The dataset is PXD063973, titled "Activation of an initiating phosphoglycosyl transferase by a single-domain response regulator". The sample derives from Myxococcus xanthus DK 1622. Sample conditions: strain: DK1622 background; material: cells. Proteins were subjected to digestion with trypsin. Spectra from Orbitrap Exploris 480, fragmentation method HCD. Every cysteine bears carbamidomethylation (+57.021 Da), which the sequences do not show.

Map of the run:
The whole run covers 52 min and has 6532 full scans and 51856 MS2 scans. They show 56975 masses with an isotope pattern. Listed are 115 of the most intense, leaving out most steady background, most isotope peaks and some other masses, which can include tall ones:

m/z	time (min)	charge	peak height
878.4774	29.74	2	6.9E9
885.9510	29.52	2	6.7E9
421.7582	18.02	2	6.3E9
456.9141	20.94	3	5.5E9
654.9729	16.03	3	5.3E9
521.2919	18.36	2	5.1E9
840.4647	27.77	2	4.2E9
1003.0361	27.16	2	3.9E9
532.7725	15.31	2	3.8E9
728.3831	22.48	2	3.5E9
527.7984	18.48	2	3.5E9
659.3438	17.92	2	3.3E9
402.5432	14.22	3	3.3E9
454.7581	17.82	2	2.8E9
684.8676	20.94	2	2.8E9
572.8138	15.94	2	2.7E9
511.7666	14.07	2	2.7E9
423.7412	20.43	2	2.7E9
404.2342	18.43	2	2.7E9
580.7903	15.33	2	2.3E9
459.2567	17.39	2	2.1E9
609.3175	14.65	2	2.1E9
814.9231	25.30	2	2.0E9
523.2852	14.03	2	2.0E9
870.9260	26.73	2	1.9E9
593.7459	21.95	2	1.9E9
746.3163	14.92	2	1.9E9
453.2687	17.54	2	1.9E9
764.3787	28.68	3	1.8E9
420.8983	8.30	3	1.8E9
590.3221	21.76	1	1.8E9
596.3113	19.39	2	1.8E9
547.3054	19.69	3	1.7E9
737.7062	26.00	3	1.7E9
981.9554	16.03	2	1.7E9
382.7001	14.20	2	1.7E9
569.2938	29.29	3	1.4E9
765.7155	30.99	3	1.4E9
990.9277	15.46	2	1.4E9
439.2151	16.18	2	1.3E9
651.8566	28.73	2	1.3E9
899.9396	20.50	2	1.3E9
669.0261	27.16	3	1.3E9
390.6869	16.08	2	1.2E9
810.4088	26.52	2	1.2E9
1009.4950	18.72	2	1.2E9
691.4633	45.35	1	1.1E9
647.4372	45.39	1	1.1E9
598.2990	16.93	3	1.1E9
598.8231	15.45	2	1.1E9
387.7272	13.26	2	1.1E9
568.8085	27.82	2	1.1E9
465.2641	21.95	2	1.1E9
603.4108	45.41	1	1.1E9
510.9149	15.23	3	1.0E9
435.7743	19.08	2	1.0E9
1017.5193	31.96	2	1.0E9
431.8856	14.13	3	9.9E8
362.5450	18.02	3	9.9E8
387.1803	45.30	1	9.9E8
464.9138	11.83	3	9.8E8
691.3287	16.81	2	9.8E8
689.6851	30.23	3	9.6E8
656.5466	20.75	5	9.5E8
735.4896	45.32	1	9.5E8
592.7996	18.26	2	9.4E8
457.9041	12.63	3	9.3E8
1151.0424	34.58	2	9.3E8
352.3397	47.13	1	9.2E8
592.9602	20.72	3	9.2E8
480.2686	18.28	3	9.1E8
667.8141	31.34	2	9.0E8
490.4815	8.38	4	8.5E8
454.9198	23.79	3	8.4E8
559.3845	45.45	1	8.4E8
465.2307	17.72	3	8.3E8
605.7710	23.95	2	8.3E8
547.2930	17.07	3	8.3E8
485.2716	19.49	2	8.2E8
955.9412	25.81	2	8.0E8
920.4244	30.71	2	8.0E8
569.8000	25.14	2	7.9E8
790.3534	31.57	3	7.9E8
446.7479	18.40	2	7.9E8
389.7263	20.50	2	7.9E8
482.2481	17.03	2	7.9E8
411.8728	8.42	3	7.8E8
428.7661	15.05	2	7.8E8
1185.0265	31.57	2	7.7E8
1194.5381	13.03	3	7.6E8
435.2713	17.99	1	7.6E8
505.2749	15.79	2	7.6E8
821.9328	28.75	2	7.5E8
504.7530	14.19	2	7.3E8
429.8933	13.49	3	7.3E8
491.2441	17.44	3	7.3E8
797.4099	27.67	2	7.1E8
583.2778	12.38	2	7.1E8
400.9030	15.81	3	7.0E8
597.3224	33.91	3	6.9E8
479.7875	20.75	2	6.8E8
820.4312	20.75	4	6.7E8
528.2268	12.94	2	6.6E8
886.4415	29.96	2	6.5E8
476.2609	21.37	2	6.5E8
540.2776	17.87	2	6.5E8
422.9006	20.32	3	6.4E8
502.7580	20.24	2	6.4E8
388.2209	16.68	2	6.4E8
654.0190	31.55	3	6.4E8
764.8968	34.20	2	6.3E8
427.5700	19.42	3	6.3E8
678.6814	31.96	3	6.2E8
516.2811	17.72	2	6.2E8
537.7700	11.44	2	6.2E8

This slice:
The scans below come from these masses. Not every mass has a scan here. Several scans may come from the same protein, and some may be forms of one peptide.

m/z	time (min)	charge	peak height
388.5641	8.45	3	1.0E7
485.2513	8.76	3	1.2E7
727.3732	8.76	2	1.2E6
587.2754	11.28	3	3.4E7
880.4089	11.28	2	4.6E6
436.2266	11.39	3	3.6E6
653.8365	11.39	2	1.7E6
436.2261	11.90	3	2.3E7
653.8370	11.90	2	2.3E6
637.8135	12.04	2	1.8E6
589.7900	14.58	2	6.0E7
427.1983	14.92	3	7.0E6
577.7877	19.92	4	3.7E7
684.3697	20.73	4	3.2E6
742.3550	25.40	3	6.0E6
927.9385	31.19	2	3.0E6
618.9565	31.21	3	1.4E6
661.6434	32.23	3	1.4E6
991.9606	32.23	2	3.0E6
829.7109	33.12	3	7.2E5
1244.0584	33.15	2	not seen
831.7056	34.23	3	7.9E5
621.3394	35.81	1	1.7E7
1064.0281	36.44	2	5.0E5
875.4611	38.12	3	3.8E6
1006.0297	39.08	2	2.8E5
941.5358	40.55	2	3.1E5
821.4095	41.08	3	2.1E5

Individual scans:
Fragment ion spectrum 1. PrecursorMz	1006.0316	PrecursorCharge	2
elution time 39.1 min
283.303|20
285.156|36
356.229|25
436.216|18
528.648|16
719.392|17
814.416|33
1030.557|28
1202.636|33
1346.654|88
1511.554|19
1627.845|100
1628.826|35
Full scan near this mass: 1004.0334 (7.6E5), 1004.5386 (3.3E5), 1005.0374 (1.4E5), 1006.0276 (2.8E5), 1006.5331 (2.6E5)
Peak assignments: 285.156: b3, 719.392: y7, 814.416: y17^2, 1346.654: y14, 1627.845: y17
Top candidate: VQGVPALPAAAMADMALSAAR
Chance of being right: 60%
Not ruled out: none found
Protein: Polyketide synthase (MXAN_4527, Q1D3S8), if the peptide is right

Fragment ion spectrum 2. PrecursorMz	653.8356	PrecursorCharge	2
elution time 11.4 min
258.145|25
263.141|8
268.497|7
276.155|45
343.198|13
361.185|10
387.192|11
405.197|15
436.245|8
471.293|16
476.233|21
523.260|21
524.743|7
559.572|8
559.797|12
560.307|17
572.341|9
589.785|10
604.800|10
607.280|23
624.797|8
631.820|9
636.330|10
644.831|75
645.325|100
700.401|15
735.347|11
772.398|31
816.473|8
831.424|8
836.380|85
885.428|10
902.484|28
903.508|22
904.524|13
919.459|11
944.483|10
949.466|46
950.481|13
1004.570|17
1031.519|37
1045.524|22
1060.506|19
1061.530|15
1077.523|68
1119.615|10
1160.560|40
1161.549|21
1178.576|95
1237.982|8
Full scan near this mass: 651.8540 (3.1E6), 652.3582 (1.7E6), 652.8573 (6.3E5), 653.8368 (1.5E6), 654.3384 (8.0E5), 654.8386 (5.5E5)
Peak assignments: 258.145: y2-H2O, 276.155: y2, 343.198: TQI internal, 387.192: y3-H2O, 405.197: y3, 471.293: b4, 476.233: y4, 572.341: b5, 589.785: y10^2, 607.280: y5, 644.831: precursor-H2O^2, 645.325: precursor-NH3^2, 700.401: b6, 735.347: y6, 836.380: y7, 902.484: b8, 949.466: y8, 1031.519: b9, 1060.506: y9-NH3, 1077.523: y9, 1160.560: b10, 1161.549: y10-NH3, 1178.576: y10
Top candidate: KTQITQMAEEK
Chance of being right: 99%
Not ruled out: none found
Protein: Translation initiation factor IF-2 (infB, Q1DAM6)

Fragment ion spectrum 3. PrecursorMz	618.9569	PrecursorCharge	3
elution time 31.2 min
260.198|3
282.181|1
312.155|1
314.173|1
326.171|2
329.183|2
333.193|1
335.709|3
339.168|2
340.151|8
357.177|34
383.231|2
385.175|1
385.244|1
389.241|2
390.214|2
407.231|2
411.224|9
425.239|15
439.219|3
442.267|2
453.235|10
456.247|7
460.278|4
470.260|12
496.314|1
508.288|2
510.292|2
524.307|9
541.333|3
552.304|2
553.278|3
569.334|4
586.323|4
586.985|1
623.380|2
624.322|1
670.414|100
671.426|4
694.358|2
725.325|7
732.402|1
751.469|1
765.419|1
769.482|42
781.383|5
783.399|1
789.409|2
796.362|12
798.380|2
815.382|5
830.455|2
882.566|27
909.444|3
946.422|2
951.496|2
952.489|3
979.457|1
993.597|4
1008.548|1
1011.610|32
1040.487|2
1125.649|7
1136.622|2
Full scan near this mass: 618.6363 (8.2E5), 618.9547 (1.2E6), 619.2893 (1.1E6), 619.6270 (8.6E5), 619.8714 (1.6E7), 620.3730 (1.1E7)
Peak assignments: 333.193: y2, 390.214: y3, 553.278: y4, 725.325: y6, 796.362: y7, 815.382: b8, 909.444: y8, 946.422: b9, 1040.487: y9
Top candidate: LVDADTAEMIAGDYGWK
Chance of being right: 90%
Not ruled out: none found
Protein: Translation initiation factor IF-2 (infB, Q1DAM6)

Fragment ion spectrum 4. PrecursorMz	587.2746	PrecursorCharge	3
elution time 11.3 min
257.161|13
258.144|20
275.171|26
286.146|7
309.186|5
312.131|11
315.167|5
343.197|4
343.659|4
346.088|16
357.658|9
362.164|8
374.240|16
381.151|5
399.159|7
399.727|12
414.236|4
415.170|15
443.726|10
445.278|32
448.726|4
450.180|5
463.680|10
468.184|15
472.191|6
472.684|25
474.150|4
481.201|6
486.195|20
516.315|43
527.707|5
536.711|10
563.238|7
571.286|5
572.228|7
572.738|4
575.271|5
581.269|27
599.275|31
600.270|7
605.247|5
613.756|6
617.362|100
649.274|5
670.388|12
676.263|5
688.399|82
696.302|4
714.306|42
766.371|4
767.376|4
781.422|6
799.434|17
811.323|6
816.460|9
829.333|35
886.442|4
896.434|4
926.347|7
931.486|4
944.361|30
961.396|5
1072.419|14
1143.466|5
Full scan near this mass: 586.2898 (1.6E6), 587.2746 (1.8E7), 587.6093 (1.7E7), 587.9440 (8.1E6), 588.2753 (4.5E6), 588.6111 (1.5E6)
Peak assignments: 257.161: y2-H2O, 258.144: y2-NH3, 275.171: y2, 309.186: y6^2, 312.131: b3, 315.167: ATAA internal, 343.197: TAAV internal, 346.088: DDD internal, 357.658: b7^2, 374.240: y3, 381.151: b4-H2O, 399.159: b4, 399.727: y8-H2O^2, 415.170: b8^2, 445.278: y4, 463.680: b9-H2O^2, 468.184: b5-H2O, 472.684: b9^2, 474.150: DDDQ internal, 486.195: b5, 516.315: y5, 527.707: b10-H2O^2, 536.711: b10^2, 571.286: a6, 572.228: b11^2, 581.269: y11^2, 599.275: b6, 613.756: b12-H2O^2, 617.362: y6, 649.274: b13-H2O^2, 670.388: y7-H2O, 688.399: y7, 696.302: b7-H2O, 714.306: b7, 799.434: y8-NH3, 811.323: b8-H2O, 816.460: y8, 829.333: b8, 926.347: b9-H2O, 931.486: y9, 944.361: b9, 1072.419: b10, 1143.466: b11
Top candidate: SHSSSLDDDQATAAVQK
Chance of being right: 99%
Not ruled out: none found
Protein: Translation initiation factor IF-2 (infB, Q1DAM6)

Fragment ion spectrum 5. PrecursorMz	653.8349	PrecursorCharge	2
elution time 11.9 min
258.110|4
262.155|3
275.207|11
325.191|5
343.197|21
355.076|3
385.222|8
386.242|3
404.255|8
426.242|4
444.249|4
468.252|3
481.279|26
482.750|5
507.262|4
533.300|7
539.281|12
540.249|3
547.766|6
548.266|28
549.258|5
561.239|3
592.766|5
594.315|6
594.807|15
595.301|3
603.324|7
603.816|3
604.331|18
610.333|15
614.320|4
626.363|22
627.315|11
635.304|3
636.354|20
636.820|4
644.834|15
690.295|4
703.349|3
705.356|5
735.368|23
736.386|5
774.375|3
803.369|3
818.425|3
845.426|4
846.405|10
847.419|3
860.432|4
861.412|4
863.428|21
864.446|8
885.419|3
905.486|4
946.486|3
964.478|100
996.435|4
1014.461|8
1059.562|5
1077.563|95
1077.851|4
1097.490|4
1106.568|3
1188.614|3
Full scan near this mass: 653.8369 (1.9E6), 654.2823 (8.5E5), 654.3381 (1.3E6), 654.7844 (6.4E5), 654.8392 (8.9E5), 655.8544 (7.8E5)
Peak assignments: 275.207: y2, 325.191: b3-H2O, 343.197: b3, 386.242: y3-H2O, 404.255: y3, 426.242: b4-H2O, 444.249: b4, 482.750: y8^2, 533.300: y4, 539.281: y9^2, 594.315: y10-H2O^2, 594.807: y10-NH3^2, 603.324: y10^2, 604.331: y5, 644.834: precursor-H2O^2, 703.349: b6, 735.368: y6, 774.375: b7, 845.426: y7-H2O, 846.405: y7-NH3, 863.428: y7, 885.419: b8-H2O, 964.478: y8, 1014.461: b9-H2O, 1059.562: y9-H2O, 1077.563: y9, 1188.614: y10-NH3
Top candidate: TQITQMAEEKK
Chance of being right: 99%
Not ruled out: none found
Protein: Translation initiation factor IF-2 (infB, Q1DAM6)

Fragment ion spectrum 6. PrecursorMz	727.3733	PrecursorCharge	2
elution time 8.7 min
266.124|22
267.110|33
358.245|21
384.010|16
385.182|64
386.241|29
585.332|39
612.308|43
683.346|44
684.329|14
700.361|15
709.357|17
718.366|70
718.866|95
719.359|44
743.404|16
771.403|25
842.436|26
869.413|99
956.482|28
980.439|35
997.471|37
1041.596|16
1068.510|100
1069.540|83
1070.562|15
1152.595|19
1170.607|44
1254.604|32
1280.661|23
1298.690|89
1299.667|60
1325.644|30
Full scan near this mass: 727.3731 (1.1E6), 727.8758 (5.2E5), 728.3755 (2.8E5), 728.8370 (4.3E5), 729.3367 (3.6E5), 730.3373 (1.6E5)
Peak assignments: 266.124: y2-H2O, 267.110: y2-NH3, 358.245: a4, 385.182: y3, 386.241: b4, 585.332: b6, 612.308: y6, 683.346: y7, 718.366: precursor-H2O^2, 718.866: precursor-NH3^2, 743.404: a8, 771.403: b8, 842.436: b9, 869.413: y9, 956.482: b11, 980.439: y10-NH3, 997.471: y10, 1068.510: y11, 1152.595: b13-H2O, 1170.607: b13, 1254.604: y13, 1280.661: b14-H2O, 1298.690: b14, 1325.644: y14
Top candidate: KASVAQGEAGGITQH
Chance of being right: 99%
Not ruled out: none found
Protein: Translation initiation factor IF-2 (infB, Q1DAM6)

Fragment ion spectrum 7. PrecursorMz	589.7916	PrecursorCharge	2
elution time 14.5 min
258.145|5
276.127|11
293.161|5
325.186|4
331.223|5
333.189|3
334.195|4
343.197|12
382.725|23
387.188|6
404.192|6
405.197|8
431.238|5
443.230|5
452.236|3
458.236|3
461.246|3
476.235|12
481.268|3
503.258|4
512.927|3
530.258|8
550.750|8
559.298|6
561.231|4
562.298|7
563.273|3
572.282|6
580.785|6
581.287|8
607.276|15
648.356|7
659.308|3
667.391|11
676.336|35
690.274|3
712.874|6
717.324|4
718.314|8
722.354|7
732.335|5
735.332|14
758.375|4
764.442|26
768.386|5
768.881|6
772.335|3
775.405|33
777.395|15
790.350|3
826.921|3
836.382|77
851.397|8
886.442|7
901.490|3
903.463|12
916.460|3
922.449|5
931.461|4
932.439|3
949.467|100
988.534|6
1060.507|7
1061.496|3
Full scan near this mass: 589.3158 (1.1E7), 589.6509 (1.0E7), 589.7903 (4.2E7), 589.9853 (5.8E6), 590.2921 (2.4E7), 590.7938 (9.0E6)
Compared with scan 5, the neutral mass is about 128.09 Da lighter. The peaks in common include scan 5's b3. Shifted by that mass: scan 5's y5 to 476.235 (y4 here), y6 to 607.276 (y5 here), y7 to 735.332 (y6 here), y8 to 836.382 (y7 here), y9 to 949.467 (y8 here).
Peak assignments: 258.145: y2-H2O, 325.186: b3-H2O, 343.197: b3, 387.188: y3-H2O, 405.197: y3, 476.235: y4, 530.258: y9-H2O^2, 580.785: precursor-H2O^2, 581.287: precursor-H2O^2 13C, 607.276: y5, 717.324: y6-H2O, 718.314: y6-NH3, 735.332: y6, 836.382: y7, 931.461: y8-H2O, 932.439: y8-NH3, 949.467: y8, 1060.507: y9-NH3
Top candidate: TQITQMAEEK
Chance of being right: 99%
Not ruled out: none found
Protein: Translation initiation factor IF-2 (infB, Q1DAM6)

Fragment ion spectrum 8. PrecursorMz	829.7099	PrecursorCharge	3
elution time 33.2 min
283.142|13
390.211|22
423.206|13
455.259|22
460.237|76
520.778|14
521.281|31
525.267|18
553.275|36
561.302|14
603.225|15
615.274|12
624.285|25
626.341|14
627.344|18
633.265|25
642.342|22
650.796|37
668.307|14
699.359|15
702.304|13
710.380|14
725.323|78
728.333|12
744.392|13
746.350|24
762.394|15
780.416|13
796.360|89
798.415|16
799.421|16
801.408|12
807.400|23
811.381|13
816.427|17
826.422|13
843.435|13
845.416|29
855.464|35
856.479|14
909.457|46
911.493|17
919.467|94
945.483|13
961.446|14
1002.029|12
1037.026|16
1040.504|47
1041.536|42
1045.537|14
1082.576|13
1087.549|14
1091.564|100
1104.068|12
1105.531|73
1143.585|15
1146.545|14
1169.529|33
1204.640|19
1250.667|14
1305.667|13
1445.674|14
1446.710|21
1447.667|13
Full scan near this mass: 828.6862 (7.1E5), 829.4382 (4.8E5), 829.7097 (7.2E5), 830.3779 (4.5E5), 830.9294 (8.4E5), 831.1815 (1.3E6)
Compared with scan 3, the neutral mass is about 632.26 Da heavier. Shared peaks include scan 3's y3, y4, y6, y7 and y8.
Peak assignments: 390.211: y3, 455.259: NQLV internal, 553.275: y4, 633.265: b6, 668.307: y5, 725.323: y6, 728.333: b7-H2O, 746.350: b7, 796.360: y7, 845.416: b8, 909.457: y8, 1169.529: y10
Top candidate: M(ox)ATANQLVDADTAEMIAGDYGWK
Chance of being right: 99%
Not ruled out: none found
Protein: Translation initiation factor IF-2 (infB, Q1DAM6)

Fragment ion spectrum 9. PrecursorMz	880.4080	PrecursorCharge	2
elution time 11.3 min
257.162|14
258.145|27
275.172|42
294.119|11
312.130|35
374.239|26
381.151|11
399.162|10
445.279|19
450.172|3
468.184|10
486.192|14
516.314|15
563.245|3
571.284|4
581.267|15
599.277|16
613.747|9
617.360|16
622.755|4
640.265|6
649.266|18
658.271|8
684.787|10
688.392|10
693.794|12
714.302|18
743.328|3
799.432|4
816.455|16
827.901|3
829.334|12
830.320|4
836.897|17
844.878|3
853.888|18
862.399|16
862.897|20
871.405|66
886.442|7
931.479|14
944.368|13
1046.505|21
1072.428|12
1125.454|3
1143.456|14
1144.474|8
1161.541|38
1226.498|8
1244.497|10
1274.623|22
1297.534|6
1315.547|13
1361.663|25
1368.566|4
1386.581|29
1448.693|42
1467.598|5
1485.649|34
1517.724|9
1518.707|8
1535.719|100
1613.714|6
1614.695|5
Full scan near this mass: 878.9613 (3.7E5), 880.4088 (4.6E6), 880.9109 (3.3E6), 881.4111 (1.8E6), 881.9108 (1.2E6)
Same neutral mass as scan 4, in a different charge state and at about the same time. The peaks in common include scan 4's y3, y4, y5, y6, y7, y8, y9 and y11^2.
Peak assignments: 257.162: y2-H2O, 258.145: y2-NH3, 275.172: y2, 294.119: b3-H2O, 312.130: b3, 374.239: y3, 381.151: b4-H2O, 399.162: b4, 445.279: y4, 468.184: b5-H2O, 486.192: b5, 516.314: y5, 571.284: a6, 581.267: y11^2, 599.277: b6, 613.747: b12-H2O^2, 617.360: y6, 622.755: b12^2, 649.266: b13-H2O^2, 658.271: b13^2, 684.787: b14-H2O^2, 688.392: y7, 693.794: b14^2, 714.302: b7, 743.328: b15^2, 799.432: y8-NH3, 816.455: y8, 827.901: y16-H2O^2, 829.334: b8, 836.897: y16^2, 871.405: precursor-H2O^2, 931.479: y9, 944.368: b9, 1046.505: y10, 1072.428: b10, 1125.454: b11-H2O, 1143.456: b11, 1161.541: y11, 1226.498: b12-H2O, 1244.497: b12, 1274.623: y12, 1297.534: b13-H2O, 1315.547: b13, 1361.663: y13, 1368.566: b14-H2O, 1386.581: b14, 1448.693: y14, 1485.649: b15, 1517.724: y15-H2O, 1518.707: y15-NH3, 1535.719: y15, 1613.714: b16
Top candidate: SHSSSLDDDQATAAVQK
Chance of being right: 99%
Not ruled out: none found
Protein: Translation initiation factor IF-2 (infB, Q1DAM6)

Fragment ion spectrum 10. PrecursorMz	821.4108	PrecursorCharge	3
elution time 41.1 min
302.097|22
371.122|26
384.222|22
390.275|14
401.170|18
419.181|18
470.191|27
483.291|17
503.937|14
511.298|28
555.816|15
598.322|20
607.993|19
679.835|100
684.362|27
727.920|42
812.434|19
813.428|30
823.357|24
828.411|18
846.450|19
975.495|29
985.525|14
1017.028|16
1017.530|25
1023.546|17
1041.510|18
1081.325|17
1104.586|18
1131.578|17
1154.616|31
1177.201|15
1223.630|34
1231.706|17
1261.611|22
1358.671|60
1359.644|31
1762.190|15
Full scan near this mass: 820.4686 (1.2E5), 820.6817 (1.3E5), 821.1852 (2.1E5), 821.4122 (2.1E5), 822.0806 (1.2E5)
Peak assignments: 384.222: b4, 483.291: b5, 679.835: y12^2, 823.357: y7, 1104.586: b10, 1261.611: y11, 1358.671: y12
Top candidate: AQALVPTEFFPPVELGEAEFDR
Chance of being right: 60%
Not ruled out: none found
Protein: Tetratricopeptide repeat protein (MXAN_4469, Q1D3Y3), if the peptide is right
Probable second peptide in the scan: RGQGPETTIVHHAAPAPVAASVGVEYTAPAAPR, charge 4, m/z 820.43; its peaks: 511.298: y5, 846.450: y8, 975.495: y9, 1131.578: y11

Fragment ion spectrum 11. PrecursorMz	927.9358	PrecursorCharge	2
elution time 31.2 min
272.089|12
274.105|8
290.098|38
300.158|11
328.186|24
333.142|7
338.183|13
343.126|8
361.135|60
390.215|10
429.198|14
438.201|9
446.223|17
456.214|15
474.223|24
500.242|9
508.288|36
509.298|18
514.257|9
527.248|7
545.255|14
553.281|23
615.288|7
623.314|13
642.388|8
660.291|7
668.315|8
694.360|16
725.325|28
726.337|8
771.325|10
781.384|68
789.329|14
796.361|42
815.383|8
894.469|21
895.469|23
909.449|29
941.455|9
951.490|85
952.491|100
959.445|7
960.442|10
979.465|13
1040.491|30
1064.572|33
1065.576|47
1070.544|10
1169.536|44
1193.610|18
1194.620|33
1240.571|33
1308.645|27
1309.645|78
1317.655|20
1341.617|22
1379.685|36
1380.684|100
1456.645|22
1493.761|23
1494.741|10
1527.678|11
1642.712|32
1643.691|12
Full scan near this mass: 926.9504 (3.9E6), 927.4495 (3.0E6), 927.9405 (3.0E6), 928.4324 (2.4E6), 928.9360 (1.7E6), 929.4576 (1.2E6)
The same neutral mass as scan 3, at another charge and at about the same time. The peaks in common include scan 3's b8, y3, y4, y6, y7, y8 and y9.
Peak assignments: 328.186: b3, 390.215: y3, 446.223: y8-H2O^2, 514.257: b5, 553.281: y4, 668.315: y5, 725.325: y6, 796.361: y7, 815.383: b8, 909.449: y8, 1040.491: y9, 1169.536: y10, 1240.571: y11, 1341.617: y12, 1456.645: y13, 1527.678: y14, 1642.712: y15
Top candidate: LVDADTAEMIAGDYGWK
Chance of being right: 99%
Not ruled out: none found
Protein: Translation initiation factor IF-2 (infB, Q1DAM6)

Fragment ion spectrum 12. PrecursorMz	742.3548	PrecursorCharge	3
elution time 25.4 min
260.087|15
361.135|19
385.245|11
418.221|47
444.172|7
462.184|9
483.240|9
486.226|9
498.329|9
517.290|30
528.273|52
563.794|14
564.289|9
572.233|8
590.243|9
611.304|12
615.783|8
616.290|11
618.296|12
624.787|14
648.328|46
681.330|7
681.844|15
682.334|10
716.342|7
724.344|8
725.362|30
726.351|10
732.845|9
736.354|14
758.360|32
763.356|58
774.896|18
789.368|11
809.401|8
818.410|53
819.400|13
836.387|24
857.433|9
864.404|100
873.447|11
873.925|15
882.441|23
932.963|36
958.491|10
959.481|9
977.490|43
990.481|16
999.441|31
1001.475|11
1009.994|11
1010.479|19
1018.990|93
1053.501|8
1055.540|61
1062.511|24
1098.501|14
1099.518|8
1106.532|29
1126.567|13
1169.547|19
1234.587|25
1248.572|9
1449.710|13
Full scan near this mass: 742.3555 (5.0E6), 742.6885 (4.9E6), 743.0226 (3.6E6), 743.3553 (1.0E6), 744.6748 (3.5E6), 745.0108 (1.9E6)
Peak assignments: 260.087: SGD internal, 361.135: b4, 418.221: y3, 444.172: b5-H2O, 462.184: b5, 517.290: y4, 572.233: b6-H2O, 590.243: b6, 615.783: b12-H2O^2, 616.290: b12-H2O^2 13C, 624.787: b12^2, 648.328: y5, 681.330: b13^2, 681.844: y11^2, 725.362: y12^2, 736.354: precursor-H2O^3, 763.356: y6, 774.896: y13^2, 789.368: b15^2, 809.401: y14-H2O^2, 818.410: y14^2, 864.404: y7, 873.447: y15-H2O^2, 873.925: y15-NH3^2, 882.441: y15^2, 932.963: y16^2, 959.481: y8-H2O, 977.490: y8, 990.481: y17^2, 1009.994: y18-H2O^2, 1010.479: y18-NH3^2, 1018.990: y18^2, 1053.501: y19-H2O^2, 1062.511: y19^2, 1106.532: y9, 1234.587: y10, 1248.572: b12, 1449.710: y12
Top candidate: TSGDTQSVSKQELTDMVWGR
Chance of being right: 99%
Not ruled out: none found
Protein: Translation initiation factor IF-2 (infB, Q1DAM6)

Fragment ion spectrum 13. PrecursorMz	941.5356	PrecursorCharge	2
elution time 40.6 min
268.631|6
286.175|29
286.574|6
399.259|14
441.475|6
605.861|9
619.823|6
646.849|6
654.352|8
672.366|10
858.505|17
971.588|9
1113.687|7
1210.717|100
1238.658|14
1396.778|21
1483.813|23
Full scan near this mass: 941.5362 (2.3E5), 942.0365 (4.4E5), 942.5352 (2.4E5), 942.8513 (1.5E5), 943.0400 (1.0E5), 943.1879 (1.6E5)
Peak assignments: 286.175: b3, 399.259: b4, 605.861: y12^2, 654.352: b7-H2O, 858.505: y8, 971.588: y9, 1210.717: y12, 1396.778: y14, 1483.813: y15
Top candidate: SVVLSGEPAALGALLESLR
Chance of being right: 85%
Not ruled out: none found

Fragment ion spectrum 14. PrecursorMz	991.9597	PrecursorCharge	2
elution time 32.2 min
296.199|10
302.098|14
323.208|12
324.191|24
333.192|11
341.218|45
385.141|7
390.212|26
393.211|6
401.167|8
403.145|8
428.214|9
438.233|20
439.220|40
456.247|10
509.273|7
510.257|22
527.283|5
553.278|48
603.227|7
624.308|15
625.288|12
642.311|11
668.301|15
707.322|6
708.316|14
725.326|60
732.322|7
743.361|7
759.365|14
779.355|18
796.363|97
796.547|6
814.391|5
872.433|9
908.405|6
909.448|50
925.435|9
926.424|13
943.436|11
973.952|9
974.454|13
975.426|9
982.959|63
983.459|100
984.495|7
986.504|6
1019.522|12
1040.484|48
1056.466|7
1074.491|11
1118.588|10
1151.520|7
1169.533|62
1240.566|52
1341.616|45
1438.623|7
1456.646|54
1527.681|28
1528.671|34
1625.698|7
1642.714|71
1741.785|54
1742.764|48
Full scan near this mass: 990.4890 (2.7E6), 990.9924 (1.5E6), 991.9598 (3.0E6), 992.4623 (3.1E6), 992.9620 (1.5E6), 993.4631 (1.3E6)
Compared with scan 11, this peptide measures about 128.05 Da heavier. Shared peaks include that scan's y8, y9, y10, y11, y12, y13, y14 and y15. Shifted by that mass: that scan's b5 to 642.311 (b6 here), b8 to 943.436 (b9 here).
Peak assignments: 302.098: DAD internal, 323.208: b3-H2O, 324.191: b3-NH3, 333.192: y2, 341.218: b3, 390.212: y3, 401.167: VDAD internal, 403.145: DADT internal, 438.233: b4-H2O, 439.220: b4-NH3, 456.247: b4, 509.273: b5-H2O, 510.257: b5-NH3, 527.283: b5, 553.278: y4, 624.308: b6-H2O, 625.288: b6-NH3, 642.311: b6, 668.301: y5, 707.322: y6-H2O, 725.326: y6, 743.361: b7, 796.363: y7, 814.391: b8, 909.448: y8, 925.435: b9-H2O, 943.436: b9, 982.959: precursor-H2O^2, 983.459: precursor-NH3^2, 1040.484: y9, 1056.466: b10-H2O, 1074.491: b10, 1151.520: y10-H2O, 1169.533: y10, 1240.566: y11, 1341.616: y12, 1438.623: y13-H2O, 1456.646: y13, 1527.681: y14, 1528.671: y14 13C, 1625.698: y15-NH3, 1642.714: y15, 1741.785: y16
Top candidate: QLVDADTAEMIAGDYGWK
Chance of being right: 99%
Not ruled out: none found
Protein: Translation initiation factor IF-2 (infB, Q1DAM6)

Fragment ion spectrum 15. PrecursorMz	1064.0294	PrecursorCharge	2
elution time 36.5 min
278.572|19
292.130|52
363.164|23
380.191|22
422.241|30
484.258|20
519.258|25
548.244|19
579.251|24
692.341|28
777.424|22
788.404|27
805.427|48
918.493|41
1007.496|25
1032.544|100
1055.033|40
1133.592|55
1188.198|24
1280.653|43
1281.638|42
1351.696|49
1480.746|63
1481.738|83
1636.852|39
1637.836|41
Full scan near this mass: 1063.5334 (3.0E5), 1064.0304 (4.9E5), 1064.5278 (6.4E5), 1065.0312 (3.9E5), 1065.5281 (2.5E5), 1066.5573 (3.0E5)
Peak assignments: 292.130: b2, 363.164: b3, 422.241: y4, 548.244: b5, 1032.544: y10, 1055.033: precursor-H2O^2, 1133.592: y11, 1280.653: y12, 1351.696: y13, 1480.746: y14, 1481.738: y14 13C, 1636.852: y16
Top candidate: YQAQGVEAFTPAEALEAFGK
Chance of being right: 90%
Not ruled out: none found
Protein: Polyketide synthase (MXAN_4527, Q1D3S8)

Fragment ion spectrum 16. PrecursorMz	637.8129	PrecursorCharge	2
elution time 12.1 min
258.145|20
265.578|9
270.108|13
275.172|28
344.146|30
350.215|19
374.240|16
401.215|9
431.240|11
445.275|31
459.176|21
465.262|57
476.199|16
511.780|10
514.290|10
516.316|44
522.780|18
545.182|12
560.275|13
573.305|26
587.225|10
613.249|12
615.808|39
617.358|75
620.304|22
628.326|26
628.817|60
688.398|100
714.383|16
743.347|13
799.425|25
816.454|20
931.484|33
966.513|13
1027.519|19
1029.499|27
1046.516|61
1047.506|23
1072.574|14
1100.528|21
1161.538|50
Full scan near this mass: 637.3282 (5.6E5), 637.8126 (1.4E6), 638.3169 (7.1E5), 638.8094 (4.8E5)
Compared with scan 9, this peptide measures about 485.19 Da lighter. Shared peaks include that scan's y4, y5, y6, y7, y8, y9, y10 and y11. Shifted by that mass: scan 9's b8 to 344.146 (b3 here), b9 to 459.176 (b4 here), b10 to 587.225 (b5 here).
Peak assignments: 258.145: y2-NH3, 275.172: y2, 344.146: b3, 374.240: y3, 445.275: y4, 459.176: b4, 516.316: y5, 587.225: b5, 617.358: y6, 628.817: precursor-H2O^2, 688.398: y7, 799.425: y8-NH3, 816.454: y8, 931.484: y9, 1029.499: y10-NH3, 1046.516: y10, 1161.538: y11
Top candidate: LDDDQATAAVQK
Chance of being right: 99%
Not ruled out: none found
Protein: Translation initiation factor IF-2 (infB, Q1DAM6)

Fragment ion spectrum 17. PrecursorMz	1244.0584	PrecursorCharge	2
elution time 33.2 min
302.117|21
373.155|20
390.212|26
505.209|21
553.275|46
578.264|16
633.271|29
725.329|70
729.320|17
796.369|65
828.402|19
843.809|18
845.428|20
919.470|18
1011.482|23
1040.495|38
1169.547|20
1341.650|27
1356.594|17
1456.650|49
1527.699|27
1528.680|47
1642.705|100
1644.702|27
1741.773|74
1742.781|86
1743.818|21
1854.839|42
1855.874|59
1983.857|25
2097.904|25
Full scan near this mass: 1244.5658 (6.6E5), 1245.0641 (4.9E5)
Same neutral mass as scan 8, at another charge and at about the same time. The peaks in common include that scan's b6, b8, y3, y4, y6, y7 and y10.
Peak assignments: 302.117: b3-H2O, 373.155: b4-H2O, 390.212: y3, 505.209: b5, 553.275: y4, 633.271: b6, 725.329: y6, 729.320: b7-NH3, 796.369: y7, 828.402: b8-NH3, 845.428: b8, 1040.495: y9, 1169.547: y10, 1456.650: y13, 1527.699: y14, 1642.705: y15, 1741.773: y16, 1742.781: y16 13C, 1854.839: y17, 2097.904: b20
Top candidate: M(ox)ATANQLVDADTAEMIAGDYGWK
Chance of being right: 99%
Not ruled out: none found
Protein: Translation initiation factor IF-2 (infB, Q1DAM6)

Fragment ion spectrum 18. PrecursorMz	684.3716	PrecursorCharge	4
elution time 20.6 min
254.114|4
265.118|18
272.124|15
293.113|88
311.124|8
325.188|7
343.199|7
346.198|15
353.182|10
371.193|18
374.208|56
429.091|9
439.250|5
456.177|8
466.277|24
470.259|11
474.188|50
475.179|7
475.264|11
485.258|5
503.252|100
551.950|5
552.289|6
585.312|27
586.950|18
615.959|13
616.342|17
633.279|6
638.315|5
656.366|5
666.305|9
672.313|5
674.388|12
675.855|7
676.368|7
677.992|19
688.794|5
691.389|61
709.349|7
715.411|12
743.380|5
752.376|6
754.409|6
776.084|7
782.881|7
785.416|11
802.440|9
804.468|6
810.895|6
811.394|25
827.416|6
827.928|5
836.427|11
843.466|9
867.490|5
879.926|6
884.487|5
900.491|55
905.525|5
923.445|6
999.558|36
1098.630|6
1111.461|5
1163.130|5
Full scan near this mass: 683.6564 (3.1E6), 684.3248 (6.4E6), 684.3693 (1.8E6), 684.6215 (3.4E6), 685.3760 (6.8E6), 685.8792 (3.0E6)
Peak assignments: 346.198: y6^2, 466.277: y4, 675.855: y12^2, 691.389: y6, 804.468: y7, 905.525: y8, 1163.130: y22^2
Top candidate: AAVPAPAAAQPRPSVQESTTLPQPPPR
Chance of being right: 60%
Not ruled out: none found
Protein: Translation initiation factor IF-2 (infB, Q1DAM6), if the peptide is right

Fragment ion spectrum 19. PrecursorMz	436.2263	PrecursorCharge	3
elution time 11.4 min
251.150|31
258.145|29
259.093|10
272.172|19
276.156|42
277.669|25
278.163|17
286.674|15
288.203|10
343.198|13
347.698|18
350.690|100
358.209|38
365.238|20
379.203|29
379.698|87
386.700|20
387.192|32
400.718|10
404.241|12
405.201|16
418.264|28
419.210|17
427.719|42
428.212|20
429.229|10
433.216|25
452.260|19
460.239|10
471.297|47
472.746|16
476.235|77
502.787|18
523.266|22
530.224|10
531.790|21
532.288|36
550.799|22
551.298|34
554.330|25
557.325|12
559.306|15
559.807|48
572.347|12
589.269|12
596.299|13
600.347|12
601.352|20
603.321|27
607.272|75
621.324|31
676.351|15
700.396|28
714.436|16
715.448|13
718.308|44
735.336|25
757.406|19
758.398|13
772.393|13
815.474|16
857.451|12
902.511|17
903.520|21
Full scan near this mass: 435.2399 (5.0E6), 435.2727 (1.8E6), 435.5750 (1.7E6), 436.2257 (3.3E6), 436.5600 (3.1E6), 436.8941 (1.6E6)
Same neutral mass as scan 2, at another charge and at about the same time. Recurring here: scan 2's b4, b5, b6, y2, y3, y4, y5 and y6.
Peak assignments: 258.145: y2-H2O, 276.156: y2, 277.669: b5-H2O^2, 278.163: b5-NH3^2, 286.674: b5^2, 343.198: TQI internal, 358.209: b3, 387.192: y3-H2O, 405.201: y3, 471.297: b4, 476.235: y4, 554.330: b5-H2O, 572.347: b5, 589.269: y5-H2O, 607.272: y5, 700.396: b6, 718.308: y6-NH3, 735.336: y6
Top candidate: KTQITQMAEEK
Chance of being right: 99%
Not ruled out: none found
Protein: Translation initiation factor IF-2 (infB, Q1DAM6)

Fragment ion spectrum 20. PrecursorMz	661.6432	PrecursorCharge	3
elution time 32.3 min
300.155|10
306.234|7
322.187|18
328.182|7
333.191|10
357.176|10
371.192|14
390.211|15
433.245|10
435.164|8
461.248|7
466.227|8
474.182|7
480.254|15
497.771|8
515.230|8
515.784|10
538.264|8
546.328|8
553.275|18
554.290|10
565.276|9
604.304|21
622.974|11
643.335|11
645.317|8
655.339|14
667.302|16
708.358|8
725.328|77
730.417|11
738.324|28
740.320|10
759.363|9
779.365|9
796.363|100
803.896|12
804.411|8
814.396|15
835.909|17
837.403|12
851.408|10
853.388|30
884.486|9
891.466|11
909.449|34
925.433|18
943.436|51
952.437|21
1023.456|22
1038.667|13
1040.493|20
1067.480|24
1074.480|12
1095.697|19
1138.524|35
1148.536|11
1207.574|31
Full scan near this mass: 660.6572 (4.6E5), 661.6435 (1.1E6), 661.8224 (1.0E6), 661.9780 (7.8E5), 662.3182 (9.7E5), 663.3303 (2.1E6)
The same neutral mass as scan 14, in a different charge state and at about the same time. Shared peaks include scan 14's b10, y2, y3, y4, y6, y7, y8 and y9.
Peak assignments: 333.191: y2, 357.176: IAGD internal, 390.211: y3, 553.275: y4, 725.328: y6, 796.363: y7, 814.396: b8, 909.449: y8, 925.433: b9-H2O, 943.436: b9, 1023.456: y9-NH3, 1040.493: y9, 1074.480: b10
Top candidate: QLVDADTAEMIAGDYGWK
Chance of being right: 90%
Not ruled out: none found
Protein: Translation initiation factor IF-2 (infB, Q1DAM6)

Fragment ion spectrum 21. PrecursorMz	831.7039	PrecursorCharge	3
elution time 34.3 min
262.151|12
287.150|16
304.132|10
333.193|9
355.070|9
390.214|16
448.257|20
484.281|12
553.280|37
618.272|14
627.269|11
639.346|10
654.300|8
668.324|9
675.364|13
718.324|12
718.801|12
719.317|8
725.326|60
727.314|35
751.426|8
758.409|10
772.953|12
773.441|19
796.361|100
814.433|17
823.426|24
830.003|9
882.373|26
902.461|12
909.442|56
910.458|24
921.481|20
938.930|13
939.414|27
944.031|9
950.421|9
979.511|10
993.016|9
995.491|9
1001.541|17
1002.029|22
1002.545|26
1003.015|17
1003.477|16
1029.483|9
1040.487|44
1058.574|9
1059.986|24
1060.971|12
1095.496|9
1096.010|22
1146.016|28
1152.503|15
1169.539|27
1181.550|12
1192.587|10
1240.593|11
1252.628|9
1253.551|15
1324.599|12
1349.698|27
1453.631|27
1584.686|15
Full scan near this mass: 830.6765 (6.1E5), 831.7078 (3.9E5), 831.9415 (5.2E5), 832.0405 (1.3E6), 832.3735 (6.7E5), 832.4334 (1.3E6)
Relative to scan 8, the neutral mass is about 5.98 Da heavier. Recurring here: that scan's y3, y4, y6, y7, y8 and y10.
Peak assignments: 304.132: b3, 333.193: y2, 390.214: y3, 553.280: y4, 725.326: y6, 796.361: y7, 882.373: y16^2, 909.442: y8, 938.930: y17^2, 1040.487: y9, 1059.986: y19^2, 1095.496: y20^2, 1146.016: y21^2, 1152.503: b11, 1169.539: y10, 1181.550: y22^2, 1253.551: b12, 1324.599: b13, 1453.631: b14, 1584.686: b15
Top candidate: MATANQLVDADTAEMIAGDYGWK, carrying a sodium ion in place of a proton (+21.982 Da) at an undetermined site
Chance of being right: 90%
Not ruled out: none found
Protein: Translation initiation factor IF-2 (infB, Q1DAM6)

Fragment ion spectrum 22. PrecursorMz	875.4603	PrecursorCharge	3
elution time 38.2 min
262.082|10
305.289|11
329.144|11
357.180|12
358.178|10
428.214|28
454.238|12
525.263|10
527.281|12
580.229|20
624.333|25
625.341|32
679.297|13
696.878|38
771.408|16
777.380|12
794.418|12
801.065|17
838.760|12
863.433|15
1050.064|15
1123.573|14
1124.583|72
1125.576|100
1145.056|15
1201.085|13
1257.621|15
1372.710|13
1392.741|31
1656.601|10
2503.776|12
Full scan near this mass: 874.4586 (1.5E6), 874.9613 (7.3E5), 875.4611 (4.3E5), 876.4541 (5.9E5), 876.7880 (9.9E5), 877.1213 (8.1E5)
Peak assignments: 329.144: b3, 428.214: b4, 527.281: b5, 580.229: y5, 624.333: b6, 679.297: y6, 863.433: y8, 1124.583: b12, 1125.576: b12 13C, 1372.710: y13
Top candidate: EAQVVPAVGTTAQGPELLAIVGMGCR
Chance of being right: 90%
Not ruled out: none found
Protein: Polyketide synthase (MXAN_4527, Q1D3S8)

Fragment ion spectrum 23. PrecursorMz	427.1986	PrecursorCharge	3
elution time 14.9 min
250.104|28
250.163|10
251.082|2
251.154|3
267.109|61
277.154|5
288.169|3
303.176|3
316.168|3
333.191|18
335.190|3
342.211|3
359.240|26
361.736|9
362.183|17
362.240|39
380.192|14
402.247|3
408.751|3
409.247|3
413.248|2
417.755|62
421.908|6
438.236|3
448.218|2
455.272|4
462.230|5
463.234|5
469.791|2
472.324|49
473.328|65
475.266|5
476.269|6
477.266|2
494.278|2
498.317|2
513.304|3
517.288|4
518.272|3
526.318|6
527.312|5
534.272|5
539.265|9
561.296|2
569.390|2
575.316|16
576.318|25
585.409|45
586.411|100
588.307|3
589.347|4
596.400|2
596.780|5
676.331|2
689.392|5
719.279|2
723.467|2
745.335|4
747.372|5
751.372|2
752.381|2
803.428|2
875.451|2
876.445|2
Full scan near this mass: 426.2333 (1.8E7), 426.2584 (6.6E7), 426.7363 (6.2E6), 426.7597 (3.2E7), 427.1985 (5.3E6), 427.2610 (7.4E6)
Peak assignments: 267.109: b5^2, 316.168: y2-NH3, 333.191: y2, 438.236: y7^2, 448.218: y3, 539.265: y9^2, 561.296: y4, 596.780: y10^2, 676.331: y5, 719.279: b7, 747.372: y6, 875.451: y7
Top candidate: SDSDKADLDWK
Chance of being right: 99%
Not ruled out: none found
Protein: Transcriptional regulator CarD (carD, Q1D0R2)
Probable second peptide in the scan: EHILLAR, charge 2, m/z 426.26; its peaks: 359.240: y3, 380.192: b3, 472.324: y4, 585.409: y5

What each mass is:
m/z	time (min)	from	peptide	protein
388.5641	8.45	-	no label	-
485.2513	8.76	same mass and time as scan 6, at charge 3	KASVAQGEAGGITQH	infB
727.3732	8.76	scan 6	KASVAQGEAGGITQH	infB
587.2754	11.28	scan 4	SHSSSLDDDQATAAVQK	infB
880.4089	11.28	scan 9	SHSSSLDDDQATAAVQK	infB
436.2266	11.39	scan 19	KTQITQMAEEK	infB
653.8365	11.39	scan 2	KTQITQMAEEK	infB
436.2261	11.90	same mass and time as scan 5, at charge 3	TQITQMAEEKK	infB
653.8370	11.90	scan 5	TQITQMAEEKK	infB
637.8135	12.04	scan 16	LDDDQATAAVQK	infB
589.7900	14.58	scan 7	TQITQMAEEK	infB
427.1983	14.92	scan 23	SDSDKADLDWK	carD
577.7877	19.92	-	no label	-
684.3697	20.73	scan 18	AAVPAPAAAQPRPSVQESTTLPQPPPR (uncertain)	infB, if the peptide is right
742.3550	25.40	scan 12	TSGDTQSVSKQELTDMVWGR	infB
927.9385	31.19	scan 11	LVDADTAEMIAGDYGWK	infB
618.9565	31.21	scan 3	LVDADTAEMIAGDYGWK	infB
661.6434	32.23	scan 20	QLVDADTAEMIAGDYGWK	infB
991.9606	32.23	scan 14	QLVDADTAEMIAGDYGWK	infB
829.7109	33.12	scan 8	M(ox)ATANQLVDADTAEMIAGDYGWK	infB
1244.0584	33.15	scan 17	M(ox)ATANQLVDADTAEMIAGDYGWK	infB
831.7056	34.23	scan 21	MATANQLVDADTAEMIAGDYGWK and a sodium ion in place of a proton (+21.982 Da), position not fixed by the fragments	infB
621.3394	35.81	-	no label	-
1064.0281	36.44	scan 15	YQAQGVEAFTPAEALEAFGK	Polyketide synthase (Q1D3S8)
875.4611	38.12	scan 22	EAQVVPAVGTTAQGPELLAIVGMGCR	Polyketide synthase (Q1D3S8)
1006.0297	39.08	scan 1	VQGVPALPAAAMADMALSAAR (uncertain)	Polyketide synthase (Q1D3S8), if the peptide is right
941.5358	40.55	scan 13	SVVLSGEPAALGALLESLR	-
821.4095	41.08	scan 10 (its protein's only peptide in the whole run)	AQALVPTEFFPPVELGEAEFDR (uncertain)	Tetratricopeptide repeat protein (Q1D3Y3), if the peptide is right (rests on one peptide)

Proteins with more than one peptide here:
- Scans 2, 3, 4, 5, 6, 7, 8, 9, 11, 12, 14, 16, 17, 19, 20 and 21: 10 peptides of Translation initiation factor IF-2 (infB, Q1DAM6). These scans cover residues 38-54, 442-461, 479-490, 524-546 and 594-608 of its 1072 residues. Scan 18 may belong here too.
- Scans 15 and 22: 2 peptides of Polyketide synthase (MXAN_4527, Q1D3S8). These scans cover residues 1831-1856 and 4973-4992 of its 5182 residues. Scan 1 may belong here too.